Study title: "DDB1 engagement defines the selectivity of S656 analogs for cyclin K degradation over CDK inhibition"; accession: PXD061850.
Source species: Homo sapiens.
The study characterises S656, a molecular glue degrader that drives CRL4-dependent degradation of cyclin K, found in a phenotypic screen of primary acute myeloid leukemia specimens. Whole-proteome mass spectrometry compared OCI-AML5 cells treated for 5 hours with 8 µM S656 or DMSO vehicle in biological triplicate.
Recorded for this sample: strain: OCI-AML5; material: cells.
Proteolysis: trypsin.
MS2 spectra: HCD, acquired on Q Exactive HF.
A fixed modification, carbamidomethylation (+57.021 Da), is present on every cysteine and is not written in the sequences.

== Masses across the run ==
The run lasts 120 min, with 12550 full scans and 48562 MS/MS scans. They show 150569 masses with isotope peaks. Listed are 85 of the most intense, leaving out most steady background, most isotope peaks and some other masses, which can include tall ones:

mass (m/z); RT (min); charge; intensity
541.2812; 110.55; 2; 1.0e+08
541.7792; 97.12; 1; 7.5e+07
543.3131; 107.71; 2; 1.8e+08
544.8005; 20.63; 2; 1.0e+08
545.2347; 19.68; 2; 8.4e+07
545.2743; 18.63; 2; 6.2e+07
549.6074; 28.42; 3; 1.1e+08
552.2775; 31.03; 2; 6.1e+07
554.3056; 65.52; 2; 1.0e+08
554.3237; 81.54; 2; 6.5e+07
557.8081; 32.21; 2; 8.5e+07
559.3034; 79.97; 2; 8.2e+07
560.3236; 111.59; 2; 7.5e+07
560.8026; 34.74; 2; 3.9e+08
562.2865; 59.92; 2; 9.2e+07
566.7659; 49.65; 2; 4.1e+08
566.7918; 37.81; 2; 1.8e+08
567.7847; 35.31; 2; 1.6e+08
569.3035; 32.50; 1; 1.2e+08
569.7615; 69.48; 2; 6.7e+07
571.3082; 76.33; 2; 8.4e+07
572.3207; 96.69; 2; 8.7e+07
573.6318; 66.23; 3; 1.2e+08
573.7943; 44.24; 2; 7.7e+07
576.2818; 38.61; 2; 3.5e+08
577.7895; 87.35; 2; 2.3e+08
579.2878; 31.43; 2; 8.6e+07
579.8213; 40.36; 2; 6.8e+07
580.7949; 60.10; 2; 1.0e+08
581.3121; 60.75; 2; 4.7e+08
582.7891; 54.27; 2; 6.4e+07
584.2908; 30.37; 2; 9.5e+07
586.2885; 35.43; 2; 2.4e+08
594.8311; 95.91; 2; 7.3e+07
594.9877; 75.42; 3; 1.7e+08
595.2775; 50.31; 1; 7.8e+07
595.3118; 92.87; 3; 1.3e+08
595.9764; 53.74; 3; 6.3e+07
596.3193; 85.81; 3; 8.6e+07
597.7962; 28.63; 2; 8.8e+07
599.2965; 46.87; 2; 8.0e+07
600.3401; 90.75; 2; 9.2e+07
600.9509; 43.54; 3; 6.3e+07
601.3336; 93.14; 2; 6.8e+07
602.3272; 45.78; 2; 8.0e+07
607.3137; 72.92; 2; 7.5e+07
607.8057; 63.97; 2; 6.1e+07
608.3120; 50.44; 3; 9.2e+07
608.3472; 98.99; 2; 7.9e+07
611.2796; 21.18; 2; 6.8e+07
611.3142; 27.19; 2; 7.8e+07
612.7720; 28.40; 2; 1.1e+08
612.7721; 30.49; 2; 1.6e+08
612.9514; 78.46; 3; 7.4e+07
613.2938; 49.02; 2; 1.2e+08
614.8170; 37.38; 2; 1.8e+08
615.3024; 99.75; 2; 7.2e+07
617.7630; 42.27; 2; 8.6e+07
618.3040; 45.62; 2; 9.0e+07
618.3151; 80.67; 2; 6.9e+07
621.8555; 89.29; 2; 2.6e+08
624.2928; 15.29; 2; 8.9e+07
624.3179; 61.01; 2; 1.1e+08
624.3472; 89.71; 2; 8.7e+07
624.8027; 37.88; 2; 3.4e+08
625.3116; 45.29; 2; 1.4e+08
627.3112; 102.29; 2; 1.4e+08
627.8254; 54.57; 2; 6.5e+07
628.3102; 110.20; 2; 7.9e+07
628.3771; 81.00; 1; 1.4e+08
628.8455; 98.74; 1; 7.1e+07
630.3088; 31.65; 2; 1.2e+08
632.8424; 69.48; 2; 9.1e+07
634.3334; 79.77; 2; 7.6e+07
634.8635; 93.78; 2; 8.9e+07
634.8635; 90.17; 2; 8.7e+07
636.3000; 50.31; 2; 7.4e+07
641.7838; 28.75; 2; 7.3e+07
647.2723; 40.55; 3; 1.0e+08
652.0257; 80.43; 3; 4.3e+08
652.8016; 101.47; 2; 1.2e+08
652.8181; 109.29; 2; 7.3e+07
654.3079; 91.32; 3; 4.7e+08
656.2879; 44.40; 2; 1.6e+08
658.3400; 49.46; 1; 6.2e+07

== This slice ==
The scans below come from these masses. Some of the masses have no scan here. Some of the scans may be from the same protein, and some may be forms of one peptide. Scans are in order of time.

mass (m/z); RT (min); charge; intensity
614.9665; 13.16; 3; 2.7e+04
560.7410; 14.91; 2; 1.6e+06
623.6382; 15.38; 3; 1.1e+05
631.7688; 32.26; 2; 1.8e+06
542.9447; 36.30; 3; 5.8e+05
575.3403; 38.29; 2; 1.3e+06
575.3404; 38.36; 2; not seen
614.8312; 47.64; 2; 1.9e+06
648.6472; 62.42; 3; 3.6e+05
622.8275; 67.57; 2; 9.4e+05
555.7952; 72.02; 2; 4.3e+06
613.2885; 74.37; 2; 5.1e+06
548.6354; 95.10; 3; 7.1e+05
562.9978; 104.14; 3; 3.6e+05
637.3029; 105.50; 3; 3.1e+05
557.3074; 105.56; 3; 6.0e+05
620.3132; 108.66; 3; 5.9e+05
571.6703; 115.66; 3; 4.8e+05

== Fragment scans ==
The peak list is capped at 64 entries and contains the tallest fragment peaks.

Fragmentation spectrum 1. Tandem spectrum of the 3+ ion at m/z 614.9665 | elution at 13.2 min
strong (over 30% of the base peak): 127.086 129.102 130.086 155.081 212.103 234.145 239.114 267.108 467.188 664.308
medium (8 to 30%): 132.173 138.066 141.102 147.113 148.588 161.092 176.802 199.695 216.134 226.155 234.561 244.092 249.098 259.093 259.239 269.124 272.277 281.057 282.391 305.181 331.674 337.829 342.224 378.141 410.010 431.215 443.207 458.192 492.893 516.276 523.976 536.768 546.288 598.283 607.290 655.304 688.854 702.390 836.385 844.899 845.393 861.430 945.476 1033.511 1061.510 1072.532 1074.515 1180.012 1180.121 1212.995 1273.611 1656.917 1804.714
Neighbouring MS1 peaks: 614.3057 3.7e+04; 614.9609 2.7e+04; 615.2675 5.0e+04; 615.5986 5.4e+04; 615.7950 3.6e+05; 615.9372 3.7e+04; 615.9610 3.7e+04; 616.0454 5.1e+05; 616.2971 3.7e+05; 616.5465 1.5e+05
Leading candidate: HEEAPGHRPTTNPNASK - 90%
Source protein: Cysteine and glycine-rich protein 1 (CSRP1, P21291)
Peaks accounted for:
y1 147.113
y2 234.145
y3 305.181
y5 516.276
y13^2+ 688.854
b2 267.108
b4 467.188
b11^2+ 607.290
b12^2+ 664.308
y1-H2O 129.102
y1-NH3 130.086
y2-H2O 216.134
y16-NH3^2+ 844.899
b2-H2O 249.098
b3-H2O 378.141
b11-H2O^2+ 598.283
b12-H2O^2+ 655.304
a2 239.114

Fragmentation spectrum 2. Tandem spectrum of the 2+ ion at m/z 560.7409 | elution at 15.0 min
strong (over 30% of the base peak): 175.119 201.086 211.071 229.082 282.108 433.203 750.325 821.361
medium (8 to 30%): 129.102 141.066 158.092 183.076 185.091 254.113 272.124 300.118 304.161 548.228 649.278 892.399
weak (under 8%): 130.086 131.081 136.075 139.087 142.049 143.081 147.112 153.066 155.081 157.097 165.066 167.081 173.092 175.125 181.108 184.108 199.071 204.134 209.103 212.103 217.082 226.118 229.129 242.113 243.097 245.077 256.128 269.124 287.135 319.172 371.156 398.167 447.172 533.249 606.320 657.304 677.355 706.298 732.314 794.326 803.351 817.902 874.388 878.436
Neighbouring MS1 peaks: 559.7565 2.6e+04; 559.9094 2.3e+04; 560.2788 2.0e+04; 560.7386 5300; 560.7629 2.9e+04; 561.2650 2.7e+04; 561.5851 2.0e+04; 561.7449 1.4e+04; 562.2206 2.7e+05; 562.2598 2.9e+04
Leading candidate: (+26.02)-DSAATTDEER - 85%
Source protein: DNA damage-binding protein 1 (DDB1, Q16531)
Peaks accounted for:
y1 175.119
y2 304.161
y3 433.203
y4 548.228
y5 649.278
y6 750.325
y7 821.361
y8 892.399
b1 142.049
b2 229.082
b3 300.118
b4 371.156
y1-NH3 158.092
y2-NH3 287.135
y6-H2O 732.314
y7-H2O 803.351
y8-H2O 874.388
b2-H2O 211.071
b3-H2O 282.108
a2 201.086
a3 272.124
internal-AA 143.081
internal-AT-H2O 155.081
internal-AT 173.092
internal-TD-H2O 199.071
internal-TD 217.082
internal-DE 245.077
internal-TTDE 447.172

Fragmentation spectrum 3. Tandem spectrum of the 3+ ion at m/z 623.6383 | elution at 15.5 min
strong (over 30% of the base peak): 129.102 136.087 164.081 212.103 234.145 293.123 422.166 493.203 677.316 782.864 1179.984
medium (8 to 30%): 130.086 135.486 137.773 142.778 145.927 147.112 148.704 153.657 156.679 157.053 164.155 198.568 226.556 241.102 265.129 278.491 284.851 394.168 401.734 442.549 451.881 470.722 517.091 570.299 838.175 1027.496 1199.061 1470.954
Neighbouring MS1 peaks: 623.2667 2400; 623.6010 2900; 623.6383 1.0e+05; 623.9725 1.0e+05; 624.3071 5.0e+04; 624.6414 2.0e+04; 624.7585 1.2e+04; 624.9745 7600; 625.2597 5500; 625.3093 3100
Compared with scan 1, the neutral mass is about 26.02 Da heavier. The peaks in common include that scan's y1 and y2. Shifted by that mass, divided by the ion's charge: scan 1's b2 to 293.123, b4 to 493.203, b12^2+ to 677.316.
Leading candidate: (+26.02)-HEEAPGHRPTTNPNASK - 90%
Source protein: Cysteine and glycine-rich protein 1 (CSRP1, P21291)
Peaks accounted for:
y1 147.112
y2 234.145
b1 164.081
b2 293.123
b3 422.166
b4 493.203
b8^2+ 470.722
b12^2+ 677.316
b14^2+ 782.864
y1-H2O 129.102
y1-NH3 130.086
a1 136.087
a2 265.129
a3 394.168
internal-NP 212.103

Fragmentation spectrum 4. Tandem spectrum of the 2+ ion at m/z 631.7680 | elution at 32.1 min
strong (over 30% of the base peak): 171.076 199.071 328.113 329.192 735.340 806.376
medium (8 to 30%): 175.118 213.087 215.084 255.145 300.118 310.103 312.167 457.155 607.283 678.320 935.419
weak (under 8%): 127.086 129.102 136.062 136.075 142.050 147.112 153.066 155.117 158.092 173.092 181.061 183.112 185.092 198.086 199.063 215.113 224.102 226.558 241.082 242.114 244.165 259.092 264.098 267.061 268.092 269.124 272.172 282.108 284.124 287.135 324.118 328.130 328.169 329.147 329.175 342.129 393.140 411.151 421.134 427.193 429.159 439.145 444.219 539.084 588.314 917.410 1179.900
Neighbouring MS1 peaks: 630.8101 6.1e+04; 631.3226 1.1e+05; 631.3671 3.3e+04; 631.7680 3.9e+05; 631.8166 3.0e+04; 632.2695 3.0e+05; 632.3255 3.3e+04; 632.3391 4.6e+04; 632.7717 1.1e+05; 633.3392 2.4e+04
Leading candidate: (+26.02)-DGEEAGAYDGPR - 85%
Source protein: Protein disulfide-isomerase A3 (PDIA3, P30101)
Peaks accounted for:
y1 175.118
y2 272.172
y3 329.192
y4 444.219
y5 607.283
y6 678.320
y7 735.340
y8 806.376
y9 935.419
b1 142.050
b2 199.071
b3 328.113
b4 457.155
y1-NH3 158.092
y2-NH3 255.145
y3-NH3 312.167
y4-NH3 427.193
y9-H2O 917.410
b2-H2O 181.061
b3-H2O 310.103
b4-H2O 439.145
a2 171.076
a3 300.118
a4 429.159
internal-EE-H2O 241.082
internal-EE 259.092
internal-EAGA 329.147
Imm-Y 136.075

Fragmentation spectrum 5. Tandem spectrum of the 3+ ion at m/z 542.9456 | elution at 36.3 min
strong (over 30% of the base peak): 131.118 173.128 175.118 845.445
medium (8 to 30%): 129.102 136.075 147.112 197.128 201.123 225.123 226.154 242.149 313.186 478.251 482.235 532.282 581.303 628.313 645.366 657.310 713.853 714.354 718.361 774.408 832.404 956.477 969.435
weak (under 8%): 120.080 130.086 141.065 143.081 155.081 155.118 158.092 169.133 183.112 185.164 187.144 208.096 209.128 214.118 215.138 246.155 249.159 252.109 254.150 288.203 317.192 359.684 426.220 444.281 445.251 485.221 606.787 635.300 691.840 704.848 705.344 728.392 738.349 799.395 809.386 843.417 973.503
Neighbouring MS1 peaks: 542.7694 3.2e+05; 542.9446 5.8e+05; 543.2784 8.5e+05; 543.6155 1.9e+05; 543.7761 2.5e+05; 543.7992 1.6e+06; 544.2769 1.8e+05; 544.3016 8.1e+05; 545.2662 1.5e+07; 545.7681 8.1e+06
Leading candidate: SLLTSRPEDTTHNR - 99%
Source protein: FH1/FH2 domain-containing protein 1 (FHOD1, Q9Y613)
Peaks accounted for:
y1 175.118
y3 426.220
y5 628.313
y8 969.435
y8^2+ 485.221
y10^2+ 606.787
y11^2+ 657.310
y12^2+ 713.853
b2 201.123
y1-NH3 158.092
y12-H2O^2+ 704.848
y12-NH3^2+ 705.344
b2-H2O 183.112
a2 173.128
y12^2+ isotope 714.354
Likely co-fragmented peptide: LQAEISQAAR [z=2] - b2 242.149, y2 246.155, b3 313.186, y3 317.192, y4 445.251, y5 532.282, y6 645.366, y7 774.408, y8 845.445, y9 973.503

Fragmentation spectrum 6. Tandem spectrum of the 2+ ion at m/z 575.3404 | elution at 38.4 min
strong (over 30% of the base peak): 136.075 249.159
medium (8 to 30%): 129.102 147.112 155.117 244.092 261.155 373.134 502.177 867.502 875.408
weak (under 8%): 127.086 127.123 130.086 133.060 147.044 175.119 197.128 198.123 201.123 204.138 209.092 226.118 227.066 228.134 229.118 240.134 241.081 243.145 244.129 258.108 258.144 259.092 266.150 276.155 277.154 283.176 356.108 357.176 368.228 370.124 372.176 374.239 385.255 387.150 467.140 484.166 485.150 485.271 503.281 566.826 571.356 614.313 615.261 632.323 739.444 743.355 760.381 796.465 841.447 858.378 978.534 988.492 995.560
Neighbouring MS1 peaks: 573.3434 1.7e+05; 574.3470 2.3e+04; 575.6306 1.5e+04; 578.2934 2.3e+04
Leading candidate: (+26.02)-KQAGPASVPLR - 85%
Source protein: Protein disulfide-isomerase A3 (PDIA3, P30101)
Peaks accounted for:
y1 175.119
y3 385.255
y5 571.356
y7 739.444
y8 796.465
y9 867.502
y10 995.560
b1 155.117
b2 283.176
y3-NH3 368.228
y10-NH3 978.534
b2-NH3 266.150
a1 127.123
p-NH3^2+ 566.826

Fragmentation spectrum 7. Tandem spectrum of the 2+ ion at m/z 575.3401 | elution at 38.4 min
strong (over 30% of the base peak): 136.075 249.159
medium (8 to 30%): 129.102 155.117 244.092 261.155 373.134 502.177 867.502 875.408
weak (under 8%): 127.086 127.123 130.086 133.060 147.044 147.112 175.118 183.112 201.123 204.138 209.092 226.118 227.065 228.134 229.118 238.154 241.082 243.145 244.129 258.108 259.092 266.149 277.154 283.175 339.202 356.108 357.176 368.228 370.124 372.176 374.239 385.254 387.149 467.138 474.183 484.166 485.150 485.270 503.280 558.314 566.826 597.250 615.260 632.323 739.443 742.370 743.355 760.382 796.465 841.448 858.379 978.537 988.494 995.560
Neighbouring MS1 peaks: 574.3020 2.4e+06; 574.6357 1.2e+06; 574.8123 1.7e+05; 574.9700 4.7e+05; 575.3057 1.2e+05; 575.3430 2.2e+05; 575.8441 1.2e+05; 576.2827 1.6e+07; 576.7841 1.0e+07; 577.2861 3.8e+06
Same precursor as scan 6 and at about the same time. The peaks in common include scan 6's b1, b2, y1, y3, y7, y8, y9 and y10.
Leading candidate: (+26.02)-KQAGPASVPLR - 85%
Source protein: Protein disulfide-isomerase A3 (PDIA3, P30101)
Peaks accounted for:
y1 175.118
y3 385.254
y7 739.443
y8 796.465
y9 867.502
y10 995.560
b1 155.117
b2 283.175
y3-NH3 368.228
y10-NH3 978.537
b2-NH3 266.149
a1 127.123
p-NH3^2+ 566.826

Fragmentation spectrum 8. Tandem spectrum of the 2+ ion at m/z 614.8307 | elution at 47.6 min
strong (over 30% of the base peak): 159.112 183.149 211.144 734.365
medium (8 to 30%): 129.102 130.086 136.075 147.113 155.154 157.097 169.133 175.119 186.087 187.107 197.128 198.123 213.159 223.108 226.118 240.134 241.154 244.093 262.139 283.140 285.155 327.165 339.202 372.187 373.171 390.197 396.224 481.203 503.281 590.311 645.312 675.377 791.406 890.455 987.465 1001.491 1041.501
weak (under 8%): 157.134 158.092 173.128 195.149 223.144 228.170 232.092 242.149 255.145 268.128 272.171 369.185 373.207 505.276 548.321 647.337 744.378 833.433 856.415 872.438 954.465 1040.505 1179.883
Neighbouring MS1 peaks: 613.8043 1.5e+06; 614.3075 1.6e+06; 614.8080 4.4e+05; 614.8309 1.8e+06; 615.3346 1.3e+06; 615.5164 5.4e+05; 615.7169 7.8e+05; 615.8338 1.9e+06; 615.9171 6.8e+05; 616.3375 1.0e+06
Leading candidate: (+26.02)-IAQGVSGSIQDK - 90%
Source protein: Inosine-5'-monophosphate dehydrogenase 1 (IMPDH1, P20839)
Peaks accounted for:
y1 147.113
y2 262.139
y3 390.197
y4 503.281
y5 590.311
y6 647.337
y7 734.365
y8 833.433
y9 890.455
b2 211.144
b3 339.202
b4 396.224
y1-H2O 129.102
y1-NH3 130.086
y3-H2O 372.187
y3-NH3 373.171
y9-H2O 872.438
y10-NH3 1001.491
a2 183.149
internal-GV 157.097
internal-QG-CO 158.092
internal-VS-CO 159.112
internal-QG 186.087
internal-VS 187.107
internal-SGS 232.092
internal-IQ 242.149
internal-QD 244.093
internal-QGV 285.155

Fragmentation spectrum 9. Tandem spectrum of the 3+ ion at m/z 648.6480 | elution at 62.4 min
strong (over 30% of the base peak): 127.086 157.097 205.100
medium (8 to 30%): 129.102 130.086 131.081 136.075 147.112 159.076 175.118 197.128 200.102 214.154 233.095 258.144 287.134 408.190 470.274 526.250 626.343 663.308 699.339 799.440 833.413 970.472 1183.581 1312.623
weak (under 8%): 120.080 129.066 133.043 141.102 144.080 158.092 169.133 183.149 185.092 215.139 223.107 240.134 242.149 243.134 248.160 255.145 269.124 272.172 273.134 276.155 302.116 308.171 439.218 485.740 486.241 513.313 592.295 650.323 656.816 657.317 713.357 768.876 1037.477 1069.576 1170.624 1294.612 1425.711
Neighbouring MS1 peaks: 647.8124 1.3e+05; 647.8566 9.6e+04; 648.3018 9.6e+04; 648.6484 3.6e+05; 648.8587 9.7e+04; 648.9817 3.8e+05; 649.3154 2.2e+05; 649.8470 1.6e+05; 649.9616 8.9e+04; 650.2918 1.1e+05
Leading candidate: TMSAQIEGGVHGLHSYEK - 99%
Source protein: Inosine-5'-monophosphate dehydrogenase 1 (IMPDH1, P20839)
Peaks accounted for:
y1 147.112
y2 276.155
y3 439.218
y4 526.250
y5 663.308
y7 833.413
y8 970.472
y8^2+ 485.740
y11 1183.581
y11^2+ 592.295
y12 1312.623
y12^2+ 656.816
y13 1425.711
y13^2+ 713.357
b2 233.095
y1-H2O 129.102
y1-NH3 130.086
y2-H2O 258.144
y12-H2O 1294.612
y14-NH3^2+ 768.876
b3-H2O 302.116
a2 205.100
internal-SAQ-H2O 269.124
internal-SAQ 287.134
internal-HGL 308.171
Imm-Y 136.075
y8^2+ isotope 486.241
y12^2+ isotope 657.317

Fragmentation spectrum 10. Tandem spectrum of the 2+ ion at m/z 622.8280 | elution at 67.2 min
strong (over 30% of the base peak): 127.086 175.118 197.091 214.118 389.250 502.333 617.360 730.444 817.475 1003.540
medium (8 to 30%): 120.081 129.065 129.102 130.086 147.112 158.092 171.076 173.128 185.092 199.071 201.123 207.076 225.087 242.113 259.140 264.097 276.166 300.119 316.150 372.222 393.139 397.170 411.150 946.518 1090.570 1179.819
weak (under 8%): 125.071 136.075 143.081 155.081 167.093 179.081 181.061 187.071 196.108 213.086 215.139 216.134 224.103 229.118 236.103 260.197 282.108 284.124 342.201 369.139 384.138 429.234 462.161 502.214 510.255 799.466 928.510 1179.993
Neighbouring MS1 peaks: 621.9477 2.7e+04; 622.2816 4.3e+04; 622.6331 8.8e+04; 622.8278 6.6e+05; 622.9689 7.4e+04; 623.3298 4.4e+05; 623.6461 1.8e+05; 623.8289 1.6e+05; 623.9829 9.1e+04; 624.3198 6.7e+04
Leading candidate: (+26.02)-QSGESIDIITR - 85%
Source protein: DNA damage-binding protein 1 (DDB1, Q16531)
Peaks accounted for:
y1 175.118
y2 276.166
y3 389.250
y4 502.333
y5 617.360
y6 730.444
y7 817.475
y8 946.518
y9 1003.540
y10 1090.570
b1 155.081
b2 242.113
y1-NH3 158.092
y2-NH3 259.140
y3-NH3 372.222
y7-H2O 799.466
y8-H2O 928.510
b2-H2O 224.103
b2-NH3 225.087
b3-NH3 282.108
b4-NH3 411.150
a1 127.086
a2 214.118
internal-SI-CO 173.128
internal-GE 187.071
internal-SI 201.123
internal-IT 215.139
internal-ID 229.118
internal-SID 316.150
internal-IDI 342.201
internal-SIDI 429.234

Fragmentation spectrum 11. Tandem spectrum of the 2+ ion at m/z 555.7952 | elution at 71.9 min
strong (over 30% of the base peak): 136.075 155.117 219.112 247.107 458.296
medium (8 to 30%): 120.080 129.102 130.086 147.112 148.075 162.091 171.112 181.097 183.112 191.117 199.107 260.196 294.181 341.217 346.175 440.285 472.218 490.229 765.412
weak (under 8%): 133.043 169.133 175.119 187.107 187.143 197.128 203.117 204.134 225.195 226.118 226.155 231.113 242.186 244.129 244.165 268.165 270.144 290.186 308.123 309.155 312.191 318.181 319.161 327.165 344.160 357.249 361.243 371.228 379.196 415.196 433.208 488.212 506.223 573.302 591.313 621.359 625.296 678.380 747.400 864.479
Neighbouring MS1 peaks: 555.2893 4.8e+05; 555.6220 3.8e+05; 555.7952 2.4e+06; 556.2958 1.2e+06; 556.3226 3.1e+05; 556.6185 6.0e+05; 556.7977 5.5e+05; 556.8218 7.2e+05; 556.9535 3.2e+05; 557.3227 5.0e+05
Leading candidate: (+26.02)-YGVSGYPTLK - 90%
Source protein: Protein disulfide-isomerase A3 (PDIA3, P30101)
Peaks accounted for:
y1 147.112
y2 260.196
y3 361.243
y4 458.296
y5 621.359
y6 678.380
y7 765.412
y8 864.479
b2 247.107
b3 346.175
b4 433.208
b5 490.229
y1-H2O 129.102
y1-NH3 130.086
y2-H2O 242.186
y4-H2O 440.285
y7-H2O 747.400
b4-H2O 415.196
b5-H2O 472.218
a1 162.091
a2 219.112
a3 318.181
internal-PT-CO 171.112
internal-PT-H2O 181.097
internal-VS 187.107
internal-PT 199.107
internal-GVS-H2O 226.118
internal-GVS 244.129
internal-PTL-H2O 294.181
internal-SGY 308.123
internal-PTL 312.191
Imm-Y 136.075

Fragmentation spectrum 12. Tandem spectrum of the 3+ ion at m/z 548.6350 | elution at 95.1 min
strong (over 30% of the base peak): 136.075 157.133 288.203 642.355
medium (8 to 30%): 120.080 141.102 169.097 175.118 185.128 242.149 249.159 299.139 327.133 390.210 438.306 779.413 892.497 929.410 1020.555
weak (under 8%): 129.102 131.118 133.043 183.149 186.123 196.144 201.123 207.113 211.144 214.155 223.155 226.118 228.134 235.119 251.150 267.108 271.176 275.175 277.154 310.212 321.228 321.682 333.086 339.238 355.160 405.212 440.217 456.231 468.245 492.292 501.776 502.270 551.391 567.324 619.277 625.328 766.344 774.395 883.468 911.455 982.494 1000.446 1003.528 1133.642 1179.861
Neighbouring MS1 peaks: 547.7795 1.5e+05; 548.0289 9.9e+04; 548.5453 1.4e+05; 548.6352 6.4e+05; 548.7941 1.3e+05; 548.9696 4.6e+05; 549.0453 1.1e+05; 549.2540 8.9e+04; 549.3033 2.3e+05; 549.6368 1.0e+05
Leading candidate: ALYYLQIHPQELR - 99%
Source protein: DNA damage-binding protein 1 (DDB1, Q16531)
Peaks accounted for:
y1 175.118
y2 288.203
y5 642.355
y5^2+ 321.682
y6 779.413
y6^2+ 390.210
y7 892.497
y8 1020.555
y9 1133.642
y9^2+ 567.324
b2 185.128
b8^2+ 501.776
y2-NH3 271.176
y5-NH3 625.328
y8-NH3 1003.528
y8-NH3^2+ 502.270
a2 157.133
internal-LQ-CO 214.155
internal-IH-CO 223.155
internal-PQ 226.118
internal-HP 235.119
internal-LQ 242.149
internal-LY-CO 249.159
internal-IH 251.150
internal-LY 277.154
internal-YY-CO 299.139
internal-YY 327.133
internal-PQE 355.160
internal-YLQ 405.212
internal-LYY 440.217
internal-PQEL 468.245
internal-LQIH 492.292
Imm-Y 136.075
Likely co-fragmented peptide: KPLVLCGDLNVAHEEIDLR [z=4] - b3 339.238, b4 438.306, b5 551.391, y6 774.395, b8 883.468, y7 911.455, y8 982.494

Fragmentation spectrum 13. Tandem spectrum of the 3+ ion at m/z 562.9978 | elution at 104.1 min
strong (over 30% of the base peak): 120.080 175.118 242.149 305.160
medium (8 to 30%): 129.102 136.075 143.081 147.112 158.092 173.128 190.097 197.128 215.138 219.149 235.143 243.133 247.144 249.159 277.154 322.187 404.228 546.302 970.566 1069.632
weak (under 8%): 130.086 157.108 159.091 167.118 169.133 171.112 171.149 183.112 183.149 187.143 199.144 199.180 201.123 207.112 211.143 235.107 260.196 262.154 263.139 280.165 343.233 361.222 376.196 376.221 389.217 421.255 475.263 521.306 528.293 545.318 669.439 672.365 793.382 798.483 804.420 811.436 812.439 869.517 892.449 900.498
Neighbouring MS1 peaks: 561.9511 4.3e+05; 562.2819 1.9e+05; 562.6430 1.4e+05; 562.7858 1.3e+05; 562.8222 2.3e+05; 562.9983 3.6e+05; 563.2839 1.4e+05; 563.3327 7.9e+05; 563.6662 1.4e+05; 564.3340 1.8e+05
Leading candidate: LEIYVVTAEGLRPVK - 99%
Source protein: DNA damage-binding protein 1 (DDB1, Q16531)
Peaks accounted for:
y1 147.112
y3 343.233
y6 669.439
y7 798.483
y8 869.517
y9 970.566
y10 1069.632
b2 243.133
y1-H2O 129.102
y1-NH3 130.086
a2 215.138
Imm-Y 136.075

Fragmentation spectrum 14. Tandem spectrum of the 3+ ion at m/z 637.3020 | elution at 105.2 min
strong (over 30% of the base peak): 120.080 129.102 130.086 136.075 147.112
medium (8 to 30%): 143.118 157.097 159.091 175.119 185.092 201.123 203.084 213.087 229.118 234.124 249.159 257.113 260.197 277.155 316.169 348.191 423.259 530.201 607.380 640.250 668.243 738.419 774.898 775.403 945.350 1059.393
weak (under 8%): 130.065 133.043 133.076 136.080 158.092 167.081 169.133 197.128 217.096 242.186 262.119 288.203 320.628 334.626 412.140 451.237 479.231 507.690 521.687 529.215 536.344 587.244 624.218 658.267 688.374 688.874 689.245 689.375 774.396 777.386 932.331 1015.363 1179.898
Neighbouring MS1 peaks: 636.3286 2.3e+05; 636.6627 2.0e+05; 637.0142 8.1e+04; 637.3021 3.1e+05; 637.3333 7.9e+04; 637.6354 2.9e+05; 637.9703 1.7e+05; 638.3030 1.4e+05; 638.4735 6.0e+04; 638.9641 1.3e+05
Leading candidate: (+26.02)-TECNHYNNIMALYLK - 85%
Source protein: DNA damage-binding protein 1 (DDB1, Q16531)
Peaks accounted for:
y1 147.112
y2 260.197
y3 423.259
y4 536.344
y5 607.380
y6 738.419
b2 257.113
b5 668.243
b5^2+ 334.626
b7 945.350
b8 1059.393
b8^2+ 530.201
y1-H2O 129.102
y1-NH3 130.086
y2-H2O 242.186
b8-NH3^2+ 521.687
a2 229.118
a5 640.250
internal-MA 203.084
internal-LY-CO 249.159
internal-LY 277.155
internal-IMA 316.169
internal-ALY 348.191
internal-CNH 412.140
internal-MALY 479.231
internal-NHYN 529.215
Imm-C(cam) 133.043
Imm-Y 136.075

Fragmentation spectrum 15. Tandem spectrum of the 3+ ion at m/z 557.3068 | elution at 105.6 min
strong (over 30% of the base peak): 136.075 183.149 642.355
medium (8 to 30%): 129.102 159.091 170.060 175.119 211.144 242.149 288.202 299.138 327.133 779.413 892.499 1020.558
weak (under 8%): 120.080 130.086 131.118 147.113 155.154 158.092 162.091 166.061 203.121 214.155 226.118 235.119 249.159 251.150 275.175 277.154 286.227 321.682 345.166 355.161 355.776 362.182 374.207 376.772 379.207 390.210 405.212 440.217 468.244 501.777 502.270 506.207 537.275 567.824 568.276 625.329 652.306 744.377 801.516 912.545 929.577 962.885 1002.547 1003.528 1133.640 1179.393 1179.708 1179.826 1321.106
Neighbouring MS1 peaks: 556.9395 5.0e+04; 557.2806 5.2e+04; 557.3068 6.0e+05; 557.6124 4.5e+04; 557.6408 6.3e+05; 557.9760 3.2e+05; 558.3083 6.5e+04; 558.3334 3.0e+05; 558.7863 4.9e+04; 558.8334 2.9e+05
Relative to scan 12, the neutral mass is about 26.02 Da heavier. Shared peaks include that scan's y2, y5, y5^2+, y6, y6^2+, y7, y8 and y9. Moved by the same mass: that scan's b2 to 211.144.
Leading candidate: (+26.02)-ALYYLQIHPQELR - 85%
Source protein: DNA damage-binding protein 1 (DDB1, Q16531)
Peaks accounted for:
y1 175.119
y2 288.202
y5 642.355
y5^2+ 321.682
y6 779.413
y6^2+ 390.210
y7 892.499
y8 1020.558
y9 1133.640
b2 211.144
b3 374.207
b4 537.275
y1-NH3 158.092
y5-NH3 625.329
y8-H2O 1002.547
y8-NH3 1003.528
y8-H2O^2+ 501.777
y8-NH3^2+ 502.270
a2 183.149
internal-LQ-CO 214.155
internal-PQ 226.118
internal-HP 235.119
internal-LQ 242.149
internal-LY-CO 249.159
internal-IH 251.150
internal-LY 277.154
internal-YY-CO 299.138
internal-YY 327.133
internal-PQE 355.161
internal-QIH 379.207
internal-YLQ 405.212
internal-LYY 440.217
internal-PQEL 468.244
internal-YYLQ 568.276
Imm-Y 136.075

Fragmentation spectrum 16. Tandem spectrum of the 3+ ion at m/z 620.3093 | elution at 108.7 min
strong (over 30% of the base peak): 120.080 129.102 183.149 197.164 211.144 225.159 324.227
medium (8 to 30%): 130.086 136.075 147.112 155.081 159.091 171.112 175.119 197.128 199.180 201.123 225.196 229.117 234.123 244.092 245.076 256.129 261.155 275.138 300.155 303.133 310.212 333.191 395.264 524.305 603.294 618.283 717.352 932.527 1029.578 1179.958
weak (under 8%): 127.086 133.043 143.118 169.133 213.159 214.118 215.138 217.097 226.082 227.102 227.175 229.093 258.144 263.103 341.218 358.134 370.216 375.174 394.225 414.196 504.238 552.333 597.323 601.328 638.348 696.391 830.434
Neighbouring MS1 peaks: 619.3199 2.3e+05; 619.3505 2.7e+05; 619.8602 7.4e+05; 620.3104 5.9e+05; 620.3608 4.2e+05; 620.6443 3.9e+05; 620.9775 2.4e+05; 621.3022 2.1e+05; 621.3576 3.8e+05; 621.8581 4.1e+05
Leading candidate: (+26.02)-VVVAENFDEIVNNENK - 90%
Source protein: Protein disulfide-isomerase A3 (PDIA3, P30101)
Peaks accounted for:
y1 147.112
y2 261.155
y4 504.238
y5 618.283
y6 717.352
y7 830.434
b2 225.159
b3 324.227
b4 395.264
b5 524.305
b6 638.348
y1-H2O 129.102
y1-NH3 130.086
a2 197.164
internal-VA-CO 143.118
internal-VA 171.112
internal-IV 213.159
internal-VN 214.118
internal-EN-H2O 226.082
internal-NN 229.093
internal-EN 244.092
internal-DE 245.076
internal-FD 263.103
internal-VAE 300.155
internal-NNE 358.134
internal-VAEN 414.196
Imm-F 120.080

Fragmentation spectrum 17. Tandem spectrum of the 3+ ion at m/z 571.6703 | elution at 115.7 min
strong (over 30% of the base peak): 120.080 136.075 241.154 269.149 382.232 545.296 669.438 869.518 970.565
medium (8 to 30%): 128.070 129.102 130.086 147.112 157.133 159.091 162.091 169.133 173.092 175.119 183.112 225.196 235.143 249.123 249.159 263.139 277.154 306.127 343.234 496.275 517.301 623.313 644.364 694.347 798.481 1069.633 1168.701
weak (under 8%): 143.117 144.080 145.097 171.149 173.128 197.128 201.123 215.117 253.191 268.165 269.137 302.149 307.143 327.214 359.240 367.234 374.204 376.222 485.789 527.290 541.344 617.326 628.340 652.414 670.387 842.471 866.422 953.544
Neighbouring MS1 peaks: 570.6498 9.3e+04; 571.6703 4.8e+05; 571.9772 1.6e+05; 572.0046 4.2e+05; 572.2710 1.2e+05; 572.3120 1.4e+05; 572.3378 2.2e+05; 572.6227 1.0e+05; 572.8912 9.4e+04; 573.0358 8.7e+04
Compared with scan 13, the neutral mass is about 26.02 Da heavier. Shared peaks include scan 13's y1, y3, y6, y7, y8, y9 and y10. Moved by the same mass: scan 13's b2 to 269.149.
Leading candidate: (+26.02)-LEIYVVTAEGLRPVK - 90%
Source protein: DNA damage-binding protein 1 (DDB1, Q16531)
Peaks accounted for:
y1 147.112
y3 343.234
y6 669.438
y7 798.481
y8 869.518
y9 970.565
y9^2+ 485.789
y10 1069.633
y11 1168.701
b2 269.149
b3 382.232
b4 545.296
b5 644.364
y1-H2O 129.102
y1-NH3 130.086
y6-NH3 652.414
y9-NH3 953.544
b4-H2O 527.290
a2 241.154
a4 517.301
internal-TA-CO 145.097
internal-PV-CO 169.133
internal-TA 173.092
internal-VT-CO 173.128
internal-VT-H2O 183.112
internal-PV 197.128
internal-VT 201.123
internal-YV-CO 235.143
internal-IY-CO 249.159
internal-YV 263.139
internal-IY 277.154
internal-GLR 327.214
internal-IYV 376.222
Imm-Y 136.075

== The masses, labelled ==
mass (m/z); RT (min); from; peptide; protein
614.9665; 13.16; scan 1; HEEAPGHRPTTNPNASK; CSRP1
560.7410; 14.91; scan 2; (+26.02)-DSAATTDEER; DDB1
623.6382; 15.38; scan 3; (+26.02)-HEEAPGHRPTTNPNASK; CSRP1
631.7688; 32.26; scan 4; (+26.02)-DGEEAGAYDGPR; PDIA3
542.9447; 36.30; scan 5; SLLTSRPEDTTHNR; FHOD1
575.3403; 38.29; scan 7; (+26.02)-KQAGPASVPLR; PDIA3
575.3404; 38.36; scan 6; (+26.02)-KQAGPASVPLR; PDIA3
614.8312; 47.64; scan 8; (+26.02)-IAQGVSGSIQDK; IMPDH1
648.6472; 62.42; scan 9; TMSAQIEGGVHGLHSYEK; IMPDH1
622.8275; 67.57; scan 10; (+26.02)-QSGESIDIITR; DDB1
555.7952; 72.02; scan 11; (+26.02)-YGVSGYPTLK; PDIA3
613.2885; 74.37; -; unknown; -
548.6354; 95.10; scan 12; ALYYLQIHPQELR; DDB1
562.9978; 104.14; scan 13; LEIYVVTAEGLRPVK; DDB1
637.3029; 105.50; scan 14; (+26.02)-TECNHYNNIMALYLK; DDB1
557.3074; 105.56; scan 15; (+26.02)-ALYYLQIHPQELR; DDB1
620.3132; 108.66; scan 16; (+26.02)-VVVAENFDEIVNNENK; PDIA3
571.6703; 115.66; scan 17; (+26.02)-LEIYVVTAEGLRPVK; DDB1

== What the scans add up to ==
- Scans 2, 10, 12, 13, 14, 15 and 17: 5 peptides of DNA damage-binding protein 1 (DDB1, Q16531). These scans cover residues 39-53, 93-103, 515-527, 901-915 and 980-989 of its 1140 residues.
- Scans 4, 6, 7, 11 and 16: 4 peptides of Protein disulfide-isomerase A3 (PDIA3, P30101). These scans cover residues 95-104, 108-119, 130-140 and 380-395 of its 505 residues.
- Scans 8 and 9: 2 peptides of Inosine-5'-monophosphate dehydrogenase 1 (IMPDH1, P20839). These scans cover residues 439-450 and 494-511 of its 514 residues.